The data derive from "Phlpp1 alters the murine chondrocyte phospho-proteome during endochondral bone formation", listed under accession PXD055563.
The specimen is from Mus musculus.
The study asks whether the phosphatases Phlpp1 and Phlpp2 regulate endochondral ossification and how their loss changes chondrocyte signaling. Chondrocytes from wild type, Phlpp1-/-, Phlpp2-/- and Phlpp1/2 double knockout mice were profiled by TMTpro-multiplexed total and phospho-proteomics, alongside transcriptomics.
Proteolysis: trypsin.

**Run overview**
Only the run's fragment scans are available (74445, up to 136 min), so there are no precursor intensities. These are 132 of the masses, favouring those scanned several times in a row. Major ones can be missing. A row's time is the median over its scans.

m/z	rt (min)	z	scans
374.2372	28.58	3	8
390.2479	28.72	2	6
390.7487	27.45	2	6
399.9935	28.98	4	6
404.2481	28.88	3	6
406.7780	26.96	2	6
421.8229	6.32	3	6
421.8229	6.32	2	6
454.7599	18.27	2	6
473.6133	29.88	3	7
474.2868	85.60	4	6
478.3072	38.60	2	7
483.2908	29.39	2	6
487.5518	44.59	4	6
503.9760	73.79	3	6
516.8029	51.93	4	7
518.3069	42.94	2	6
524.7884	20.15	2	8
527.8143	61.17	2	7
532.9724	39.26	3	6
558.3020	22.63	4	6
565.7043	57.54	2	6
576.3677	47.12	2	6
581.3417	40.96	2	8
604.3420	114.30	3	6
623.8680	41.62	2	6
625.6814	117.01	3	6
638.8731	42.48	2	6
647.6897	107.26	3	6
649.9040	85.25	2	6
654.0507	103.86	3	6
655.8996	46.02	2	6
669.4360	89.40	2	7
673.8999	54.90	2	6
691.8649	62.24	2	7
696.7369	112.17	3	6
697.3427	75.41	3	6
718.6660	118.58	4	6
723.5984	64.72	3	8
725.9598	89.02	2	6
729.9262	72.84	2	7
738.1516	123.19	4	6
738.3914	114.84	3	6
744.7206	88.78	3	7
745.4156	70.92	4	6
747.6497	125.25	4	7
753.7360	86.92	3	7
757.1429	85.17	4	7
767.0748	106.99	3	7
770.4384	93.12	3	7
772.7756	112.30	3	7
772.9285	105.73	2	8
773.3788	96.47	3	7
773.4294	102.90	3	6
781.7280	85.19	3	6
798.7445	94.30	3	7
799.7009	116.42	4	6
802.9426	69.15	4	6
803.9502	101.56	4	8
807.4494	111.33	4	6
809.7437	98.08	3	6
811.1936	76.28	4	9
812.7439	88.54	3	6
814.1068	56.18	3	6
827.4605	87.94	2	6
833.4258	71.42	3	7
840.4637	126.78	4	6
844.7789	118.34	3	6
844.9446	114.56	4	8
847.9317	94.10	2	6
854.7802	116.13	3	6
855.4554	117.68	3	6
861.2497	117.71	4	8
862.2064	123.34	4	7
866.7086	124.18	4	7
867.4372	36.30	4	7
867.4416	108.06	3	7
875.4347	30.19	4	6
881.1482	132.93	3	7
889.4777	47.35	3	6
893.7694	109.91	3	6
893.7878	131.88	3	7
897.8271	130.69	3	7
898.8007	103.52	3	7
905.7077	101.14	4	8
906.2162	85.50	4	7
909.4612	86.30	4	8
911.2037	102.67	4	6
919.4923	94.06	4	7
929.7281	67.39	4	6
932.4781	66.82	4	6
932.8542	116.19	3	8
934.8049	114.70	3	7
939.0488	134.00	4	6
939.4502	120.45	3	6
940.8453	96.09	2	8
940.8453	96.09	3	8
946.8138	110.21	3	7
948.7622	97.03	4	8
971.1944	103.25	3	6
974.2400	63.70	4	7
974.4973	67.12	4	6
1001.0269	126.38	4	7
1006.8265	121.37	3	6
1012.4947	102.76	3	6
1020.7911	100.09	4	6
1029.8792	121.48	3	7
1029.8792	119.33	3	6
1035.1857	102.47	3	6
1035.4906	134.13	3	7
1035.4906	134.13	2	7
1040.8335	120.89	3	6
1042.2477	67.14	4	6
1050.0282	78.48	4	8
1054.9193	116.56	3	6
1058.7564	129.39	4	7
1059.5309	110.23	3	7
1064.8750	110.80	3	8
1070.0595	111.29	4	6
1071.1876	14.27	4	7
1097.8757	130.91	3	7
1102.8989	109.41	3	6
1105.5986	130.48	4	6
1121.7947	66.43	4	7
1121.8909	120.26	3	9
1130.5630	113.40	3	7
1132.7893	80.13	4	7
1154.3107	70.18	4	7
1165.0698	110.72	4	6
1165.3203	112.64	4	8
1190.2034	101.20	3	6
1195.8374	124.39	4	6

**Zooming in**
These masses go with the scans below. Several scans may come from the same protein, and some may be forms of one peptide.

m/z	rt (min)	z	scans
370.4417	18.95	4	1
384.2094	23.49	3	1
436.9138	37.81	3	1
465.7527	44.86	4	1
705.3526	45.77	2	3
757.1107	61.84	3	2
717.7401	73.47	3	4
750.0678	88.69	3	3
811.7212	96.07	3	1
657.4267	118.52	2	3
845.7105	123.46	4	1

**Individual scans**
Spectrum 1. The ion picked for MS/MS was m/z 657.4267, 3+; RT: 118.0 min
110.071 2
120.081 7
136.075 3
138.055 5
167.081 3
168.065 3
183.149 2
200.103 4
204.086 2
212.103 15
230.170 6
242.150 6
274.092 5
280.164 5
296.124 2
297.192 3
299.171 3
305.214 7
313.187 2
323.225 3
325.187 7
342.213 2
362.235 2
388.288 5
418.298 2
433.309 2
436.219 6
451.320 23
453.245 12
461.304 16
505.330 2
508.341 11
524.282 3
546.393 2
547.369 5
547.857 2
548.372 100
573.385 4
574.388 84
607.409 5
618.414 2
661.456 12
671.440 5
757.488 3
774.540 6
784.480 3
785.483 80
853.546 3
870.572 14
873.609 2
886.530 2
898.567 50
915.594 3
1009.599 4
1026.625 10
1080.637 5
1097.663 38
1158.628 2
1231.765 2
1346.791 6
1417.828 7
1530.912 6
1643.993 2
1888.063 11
Assignment: (tmtpro)-GVLPNIQAVLLPK(tmtpro)
Reliability: 99%
Peak labels:
| m/z | ion |
|---|---|
| 200.103 | internal QA |
| 212.103 | internal PN |
| 242.150 | internal IQ |
| 299.171 | internal QAV |
| 305.214 | whole tag |
| 313.187 | internal IQA |
| 325.187 | internal LPN |
| 362.235 | b1 |
| 433.309 | a2 |
| 451.320 | y1 |
| 453.245 | internal PNIQ |
| 461.304 | b2 |
| 524.282 | internal PNIQA |
| 546.393 | a3 |
| 548.372 | y2 |
| 574.388 | b3 |
| 661.456 | y3 |
| 671.440 | b4 |
| 757.488 | a5 |
| 774.540 | y4 |
| 785.483 | b5 |
| 870.572 | a6 |
| 873.609 | y5 |
| 898.567 | b6 |
| 1009.599 | b7-17 |
| 1026.625 | b7 |
| 1080.637 | b8-17 |
| 1097.663 | b8 |

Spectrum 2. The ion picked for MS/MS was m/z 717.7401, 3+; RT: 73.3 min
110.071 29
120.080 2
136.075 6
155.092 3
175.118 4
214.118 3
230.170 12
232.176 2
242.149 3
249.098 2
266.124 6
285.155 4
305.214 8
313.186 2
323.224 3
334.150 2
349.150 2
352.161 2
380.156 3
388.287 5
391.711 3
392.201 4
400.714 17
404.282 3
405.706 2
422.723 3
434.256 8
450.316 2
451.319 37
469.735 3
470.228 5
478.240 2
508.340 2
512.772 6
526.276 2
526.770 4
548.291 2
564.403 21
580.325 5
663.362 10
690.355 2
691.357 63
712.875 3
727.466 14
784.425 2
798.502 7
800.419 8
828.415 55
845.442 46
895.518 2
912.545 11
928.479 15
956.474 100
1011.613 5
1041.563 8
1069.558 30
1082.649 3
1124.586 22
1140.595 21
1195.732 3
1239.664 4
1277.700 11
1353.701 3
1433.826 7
Assignment: (tmtpro)-EEQHQLAVNAYLK(tmtpro)
Reliability: 99%
Peak labels:
| m/z | ion |
|---|---|
| 110.071 | imm H |
| 136.075 | imm Y |
| 214.118 | internal VN |
| 242.149 | internal QL |
| 266.124 | internal QH |
| 285.155 | internal AVN |
| 305.214 | whole tag |
| 313.186 | internal QLA |
| 349.150 | internal NAY |
| 405.706 | b4-18(2+) |
| 434.256 | b1 |
| 451.319 | y1 |
| 469.735 | b5-18(2+) |
| 470.228 | b5-17(2+) |
| 526.276 | b6-18(2+) |
| 526.770 | b6-17(2+) |
| 564.403 | y2 |
| 663.362 | a3 |
| 691.357 | b3 |
| 712.875 | b10(2+) |
| 727.466 | y3 |
| 798.502 | y4 |
| 800.419 | a4 |
| 828.415 | b4 |
| 895.518 | y5-17 |
| 912.545 | y5 |
| 928.479 | a5 |
| 956.474 | b5 |
| 1011.613 | y6 |
| 1041.563 | a6 |
| 1069.558 | b6 |
| 1082.649 | y7 |
| 1140.595 | b7 |
| 1195.732 | y8 |
| 1239.664 | b8 |
| 1353.701 | b9 |

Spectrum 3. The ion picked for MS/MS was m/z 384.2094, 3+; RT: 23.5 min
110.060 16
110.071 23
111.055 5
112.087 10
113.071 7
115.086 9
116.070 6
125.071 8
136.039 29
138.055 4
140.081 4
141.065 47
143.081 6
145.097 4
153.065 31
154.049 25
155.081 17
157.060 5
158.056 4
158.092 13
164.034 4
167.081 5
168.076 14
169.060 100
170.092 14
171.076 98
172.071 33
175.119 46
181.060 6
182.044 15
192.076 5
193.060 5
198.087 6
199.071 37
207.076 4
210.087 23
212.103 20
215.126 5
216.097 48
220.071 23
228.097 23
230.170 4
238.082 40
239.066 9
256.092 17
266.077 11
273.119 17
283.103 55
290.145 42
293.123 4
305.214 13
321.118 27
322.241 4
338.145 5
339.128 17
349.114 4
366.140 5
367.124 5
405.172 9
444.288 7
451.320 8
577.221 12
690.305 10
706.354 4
Assignment: (tmtpro)-RIGDDDR
Reliability: 85%
Peak labels:
| m/z | ion |
|---|---|
| 112.087 | imm R-17 |
| 158.092 | y1-17 |
| 175.119 | y1 |
| 273.119 | y2-17 |
| 290.145 | y2 |
| 305.214 | whole tag |
| 405.172 | y3 |
| 577.221 | y5 |
| 690.305 | y6 |

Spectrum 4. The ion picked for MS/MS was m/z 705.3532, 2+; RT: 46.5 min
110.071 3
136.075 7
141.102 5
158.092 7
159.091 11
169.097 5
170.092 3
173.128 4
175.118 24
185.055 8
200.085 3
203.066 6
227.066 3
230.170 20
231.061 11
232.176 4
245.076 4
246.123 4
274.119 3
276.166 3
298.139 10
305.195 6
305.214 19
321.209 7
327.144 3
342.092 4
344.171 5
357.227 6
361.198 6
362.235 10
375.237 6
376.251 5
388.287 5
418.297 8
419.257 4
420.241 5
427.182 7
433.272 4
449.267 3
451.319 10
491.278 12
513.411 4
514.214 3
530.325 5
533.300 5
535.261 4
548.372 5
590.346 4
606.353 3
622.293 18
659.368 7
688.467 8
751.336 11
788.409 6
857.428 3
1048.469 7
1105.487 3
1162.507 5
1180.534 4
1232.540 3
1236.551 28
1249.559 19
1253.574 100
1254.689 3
Assignment: (tmtpro)-GPAEESSSWR
Reliability: 99%
Peak labels:
| m/z | ion |
|---|---|
| 158.092 | y1-17 |
| 159.091 | imm W |
| 175.118 | y1 |
| 298.139 | internal PAE |
| 305.214 | whole tag |
| 344.171 | y2-17 |
| 361.198 | y2 |
| 362.235 | b1 |
| 427.182 | internal PAEE |
| 514.214 | internal PAEES |
| 530.325 | b3 |
| 535.261 | y4 |
| 622.293 | y5 |
| 659.368 | b4 |
| 751.336 | y6 |
| 788.409 | b5 |
| 857.428 | b6-18 |
| 1048.469 | y9 |

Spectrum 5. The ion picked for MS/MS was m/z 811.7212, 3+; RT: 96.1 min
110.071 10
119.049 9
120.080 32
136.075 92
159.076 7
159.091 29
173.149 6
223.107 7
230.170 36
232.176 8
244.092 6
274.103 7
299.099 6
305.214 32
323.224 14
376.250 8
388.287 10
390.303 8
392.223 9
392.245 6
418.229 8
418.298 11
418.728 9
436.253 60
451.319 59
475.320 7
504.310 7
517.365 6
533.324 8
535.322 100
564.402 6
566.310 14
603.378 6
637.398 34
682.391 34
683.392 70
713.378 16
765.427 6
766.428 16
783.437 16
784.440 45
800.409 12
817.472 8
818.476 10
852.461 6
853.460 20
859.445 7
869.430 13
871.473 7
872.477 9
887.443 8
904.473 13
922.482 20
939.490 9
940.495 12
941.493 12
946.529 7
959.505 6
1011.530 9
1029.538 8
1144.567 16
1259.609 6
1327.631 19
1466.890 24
Assignment: (tmtpro)-SSSFSSWDDGADSYWK(tmtpro)
Reliability: 90%
Peak labels:
| m/z | ion |
|---|---|
| 120.080 | imm F |
| 136.075 | imm Y |
| 159.091 | imm W |
| 244.092 | internal DGA |
| 274.103 | internal ADS |
| 305.214 | whole tag |
| 392.223 | y3-17(2+) |
| 392.245 | b1 |
| 451.319 | y1 |
| 566.310 | b3 |
| 637.398 | y2 |
| 713.378 | b4 |
| 783.437 | y3-17 |
| 800.409 | b5 |
| 859.445 | a6 |
| 869.430 | b6-18 |
| 887.443 | b6 |

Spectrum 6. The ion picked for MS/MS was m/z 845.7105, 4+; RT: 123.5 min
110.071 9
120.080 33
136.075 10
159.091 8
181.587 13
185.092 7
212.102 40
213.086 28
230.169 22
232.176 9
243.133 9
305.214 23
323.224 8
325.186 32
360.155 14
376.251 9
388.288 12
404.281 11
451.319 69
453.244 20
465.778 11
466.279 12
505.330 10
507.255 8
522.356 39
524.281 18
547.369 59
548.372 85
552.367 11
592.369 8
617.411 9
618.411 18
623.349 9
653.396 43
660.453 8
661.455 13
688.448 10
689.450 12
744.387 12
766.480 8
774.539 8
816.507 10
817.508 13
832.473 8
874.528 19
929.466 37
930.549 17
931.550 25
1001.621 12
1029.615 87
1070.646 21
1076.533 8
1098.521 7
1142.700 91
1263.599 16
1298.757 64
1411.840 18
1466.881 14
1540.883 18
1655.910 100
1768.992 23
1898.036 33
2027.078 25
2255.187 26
Assignment: (tmtpro)-AFK(tmtpro)DIDIEDLEELDPDFIMAK(tmtpro)
Reliability: 99%
Peak labels:
| m/z | ion |
|---|---|
| 120.080 | imm F |
| 305.214 | whole tag |
| 360.155 | internal PDF |
| 376.251 | b1 |
| 451.319 | y1 |
| 505.330 | y2-17 |
| 522.356 | y2 |
| 592.369 | b5(2+) |
| 653.396 | y3 |
| 766.480 | y4 |
| 1070.646 | b4 |
| 1298.757 | b6 |
| 1411.840 | b7 |
| 1540.883 | b8 |
| 1655.910 | b9 |
| 1768.992 | b10 |
| 1898.036 | b11 |
| 2027.078 | b12 |
| 2255.187 | b14 |

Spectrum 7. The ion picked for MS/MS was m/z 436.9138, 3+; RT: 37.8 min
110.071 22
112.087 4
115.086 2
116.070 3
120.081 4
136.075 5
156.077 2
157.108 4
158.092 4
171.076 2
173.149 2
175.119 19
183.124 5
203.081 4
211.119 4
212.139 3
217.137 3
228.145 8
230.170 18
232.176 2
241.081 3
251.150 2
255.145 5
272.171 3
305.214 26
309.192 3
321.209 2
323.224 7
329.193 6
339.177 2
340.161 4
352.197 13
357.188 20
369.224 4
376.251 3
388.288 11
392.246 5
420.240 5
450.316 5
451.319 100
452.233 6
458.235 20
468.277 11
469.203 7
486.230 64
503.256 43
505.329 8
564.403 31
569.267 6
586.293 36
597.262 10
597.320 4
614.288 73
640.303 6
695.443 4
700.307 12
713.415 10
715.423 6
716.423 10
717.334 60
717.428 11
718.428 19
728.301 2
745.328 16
Assignment: RAEEQMLK(tmtpro)
Reliability: 99%
Peak labels:
| m/z | ion |
|---|---|
| 112.087 | imm R-17 |
| 211.119 | b2-17 |
| 228.145 | b2 |
| 305.214 | whole tag |
| 329.193 | a3 |
| 339.177 | b3-18 |
| 340.161 | b3-17 |
| 357.188 | b3 |
| 451.319 | y1 |
| 458.235 | a4 |
| 469.203 | b4-17 |
| 486.230 | b4 |
| 564.403 | y2 |
| 586.293 | a5 |
| 597.262 | b5-17 |
| 614.288 | b5 |
| 695.443 | y3 |
| 717.334 | a6 |
| 728.301 | b6-17 |
| 745.328 | b6 |

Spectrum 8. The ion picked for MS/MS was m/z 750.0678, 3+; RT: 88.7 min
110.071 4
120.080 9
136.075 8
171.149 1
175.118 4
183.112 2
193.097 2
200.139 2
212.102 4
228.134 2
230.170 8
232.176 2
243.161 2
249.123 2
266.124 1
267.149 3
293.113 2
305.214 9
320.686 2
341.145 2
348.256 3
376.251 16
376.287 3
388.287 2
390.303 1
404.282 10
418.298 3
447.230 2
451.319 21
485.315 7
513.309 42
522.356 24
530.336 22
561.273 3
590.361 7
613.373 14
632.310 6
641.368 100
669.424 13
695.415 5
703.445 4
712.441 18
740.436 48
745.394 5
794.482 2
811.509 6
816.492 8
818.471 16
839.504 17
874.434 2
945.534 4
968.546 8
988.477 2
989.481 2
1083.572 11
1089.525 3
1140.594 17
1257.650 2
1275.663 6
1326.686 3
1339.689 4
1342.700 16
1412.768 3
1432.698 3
Assignment: (tmtpro)-AHQVVEDGYEFFAK(tmtpro)
Reliability: 99%
Peak labels:
| m/z | ion |
|---|---|
| 110.071 | imm H |
| 120.080 | imm F |
| 136.075 | imm Y |
| 200.139 | internal QV-28 |
| 228.134 | internal QV |
| 266.124 | internal HQ |
| 293.113 | internal YE |
| 305.214 | whole tag |
| 348.256 | a1 |
| 376.251 | b1 |
| 451.319 | y1 |
| 485.315 | a2 |
| 513.309 | b2 |
| 522.356 | y2 |
| 613.373 | a3 |
| 632.310 | y8-17(2+) |
| 641.368 | b3 |
| 669.424 | y3 |
| 712.441 | a4 |
| 740.436 | b4 |
| 811.509 | a5 |
| 816.492 | y4 |
| 839.504 | b5 |
| 945.534 | y5 |
| 968.546 | b6 |
| 1083.572 | b7 |
| 1140.594 | b8 |
| 1432.698 | b10 |
Another precursor seems to contribute: (tmtpro)-VWLDPNETNEIANANSR, charge 3, m/z 749.72; its peaks: y1 175.118, y4 447.230, y5 561.273, b2 590.361, b3 703.445, y7 745.394, b4 818.471, y8 874.434, y9 988.477, y10 1089.525

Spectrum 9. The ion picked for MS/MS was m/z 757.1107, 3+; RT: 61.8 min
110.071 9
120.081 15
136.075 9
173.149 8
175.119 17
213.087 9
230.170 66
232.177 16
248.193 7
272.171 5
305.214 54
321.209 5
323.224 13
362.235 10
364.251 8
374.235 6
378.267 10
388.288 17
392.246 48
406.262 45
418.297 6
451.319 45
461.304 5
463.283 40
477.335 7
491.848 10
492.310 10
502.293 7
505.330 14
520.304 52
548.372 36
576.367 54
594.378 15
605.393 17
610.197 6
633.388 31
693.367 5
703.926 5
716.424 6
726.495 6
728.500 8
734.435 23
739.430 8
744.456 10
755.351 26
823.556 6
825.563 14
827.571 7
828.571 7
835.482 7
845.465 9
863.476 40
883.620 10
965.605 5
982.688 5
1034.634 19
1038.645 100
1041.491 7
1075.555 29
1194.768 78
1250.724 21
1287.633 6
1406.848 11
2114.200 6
Assignment: (tmtpro)-SQITEPDPDVK(tmtpro)K(tmtpro)
Reliability: 99%
Peak labels:
| m/z | ion |
|---|---|
| 305.214 | whole tag |
| 364.251 | a1 |
| 392.246 | b1 |
| 451.319 | y1 |
| 491.848 | y3(2+) |
| 492.310 | a2 |
| 502.293 | b2-18 |
| 520.304 | b2 |
| 605.393 | a3 |
| 633.388 | b3 |
| 703.926 | y7(2+) |
| 716.424 | b4-18 |
| 734.435 | b4 |
| 744.456 | internal PDVK(tmtpro) |
| 835.482 | a5 |
| 845.465 | b5-18 |
| 863.476 | b5 |
| 883.620 | y2 |
| 982.688 | y3 |
| 1075.555 | b7 |
| 1194.768 | y5 |
| 1287.633 | b9 |
| 1406.848 | y7 |

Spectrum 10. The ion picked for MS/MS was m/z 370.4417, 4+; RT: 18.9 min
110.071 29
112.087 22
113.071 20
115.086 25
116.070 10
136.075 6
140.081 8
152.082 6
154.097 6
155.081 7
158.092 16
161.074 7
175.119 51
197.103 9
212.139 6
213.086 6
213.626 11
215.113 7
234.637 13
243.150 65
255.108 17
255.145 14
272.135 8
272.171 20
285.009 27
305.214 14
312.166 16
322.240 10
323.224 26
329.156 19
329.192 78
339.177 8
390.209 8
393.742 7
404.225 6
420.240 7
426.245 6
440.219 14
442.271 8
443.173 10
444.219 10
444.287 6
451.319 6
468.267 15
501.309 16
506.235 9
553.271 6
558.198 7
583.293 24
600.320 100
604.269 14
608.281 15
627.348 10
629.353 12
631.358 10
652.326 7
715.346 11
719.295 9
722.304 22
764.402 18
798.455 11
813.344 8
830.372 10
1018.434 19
Assignment: (tmtpro)-RGMDDDRGPR
Reliability: 99%
Peak labels:
| m/z | ion |
|---|---|
| 112.087 | imm R-17 |
| 155.081 | internal GP |
| 158.092 | y1-17 |
| 175.119 | y1 |
| 234.637 | y4-17(2+) |
| 243.150 | y4(2+) |
| 255.145 | y2-17 |
| 272.135 | internal DR |
| 272.171 | y2 |
| 305.214 | whole tag |
| 312.166 | y3-17 |
| 329.156 | internal DRG |
| 329.192 | y3 |
| 440.219 | b5(2+) |
| 468.267 | y4-17 |
| 501.309 | b2-17 |
| 583.293 | y5-17 |
| 600.320 | y5 |
| 715.346 | y6 |
| 764.402 | b4 |
| 813.344 | y7-17 |
| 830.372 | y7 |
| 1018.434 | y9 |

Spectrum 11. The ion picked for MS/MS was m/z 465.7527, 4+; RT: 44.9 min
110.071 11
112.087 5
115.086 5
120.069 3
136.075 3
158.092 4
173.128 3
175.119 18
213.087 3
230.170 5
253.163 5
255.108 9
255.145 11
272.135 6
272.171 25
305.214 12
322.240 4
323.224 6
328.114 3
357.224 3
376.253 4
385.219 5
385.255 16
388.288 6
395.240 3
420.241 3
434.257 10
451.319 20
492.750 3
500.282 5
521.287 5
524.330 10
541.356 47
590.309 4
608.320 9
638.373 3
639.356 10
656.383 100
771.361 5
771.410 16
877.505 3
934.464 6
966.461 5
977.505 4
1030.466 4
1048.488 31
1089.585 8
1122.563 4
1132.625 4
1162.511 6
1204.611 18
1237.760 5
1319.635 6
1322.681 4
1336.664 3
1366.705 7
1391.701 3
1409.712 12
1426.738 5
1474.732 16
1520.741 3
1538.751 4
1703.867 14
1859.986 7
Assignment: (tmtpro)-ESSLRPDDDRIPR
Reliability: 99%
Peak labels:
| m/z | ion |
|---|---|
| 112.087 | imm R-17 |
| 158.092 | y1-17 |
| 175.119 | y1 |
| 213.087 | internal PD |
| 255.145 | y2-17 |
| 272.135 | internal DR |
| 272.171 | y2 |
| 305.214 | whole tag |
| 328.114 | internal PDD |
| 357.224 | internal SLR |
| 385.219 | internal DRI |
| 385.255 | y3 |
| 434.257 | b1 |
| 521.287 | b2 |
| 524.330 | y4-17 |
| 541.356 | y4 |
| 590.309 | b3-18 |
| 608.320 | b3 |
| 638.373 | y5-18 |
| 639.356 | y5-17 |
| 656.383 | y5 |
| 771.410 | y6 |
| 877.505 | b5 |
| 966.461 | y8-17 |
| 1089.585 | b7 |
| 1122.563 | y9-17 |
| 1204.611 | b8 |
| 1319.635 | b9 |
| 1322.681 | y11-17 |
| 1409.712 | y12-17 |
| 1426.738 | y12 |
| 1859.986 | precursor |

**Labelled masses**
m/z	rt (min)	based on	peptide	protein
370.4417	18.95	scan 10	(tmtpro)-RGMDDDRGPR	Eif3a
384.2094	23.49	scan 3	(tmtpro)-RIGDDDR	Eif3a
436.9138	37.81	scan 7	RAEEQMLK(tmtpro)	Eif3a
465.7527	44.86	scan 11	(tmtpro)-ESSLRPDDDRIPR	Eif3a
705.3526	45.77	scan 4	(tmtpro)-GPAEESSSWR	Eif3a
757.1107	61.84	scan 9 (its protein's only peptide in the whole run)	(tmtpro)-SQITEPDPDVK(tmtpro)K(tmtpro)	Impact (rests on one peptide)
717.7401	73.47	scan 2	(tmtpro)-EEQHQLAVNAYLK(tmtpro)	Eif3a
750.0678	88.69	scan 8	(tmtpro)-AHQVVEDGYEFFAK(tmtpro)	Ppp1cb (or a close relative)
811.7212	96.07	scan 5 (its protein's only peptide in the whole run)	(tmtpro)-SSSFSSWDDGADSYWK(tmtpro)	Arfgap3 (rests on one peptide)
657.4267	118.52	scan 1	(tmtpro)-GVLPNIQAVLLPK(tmtpro)	H2ac4 (or a close relative)
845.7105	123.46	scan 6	(tmtpro)-AFK(tmtpro)DIDIEDLEELDPDFIMAK(tmtpro)	Eif3a

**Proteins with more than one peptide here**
- Scans 2, 3, 4, 6, 7, 10 and 11: 7 peptides of Eukaryotic translation initiation factor 3 subunit A (Eif3a, P23116). These scans cover residues 547-559, 652-672, 817-824, 947-959, 1000-1006, 1040-1049 and 1212-1221 of its 1344 residues.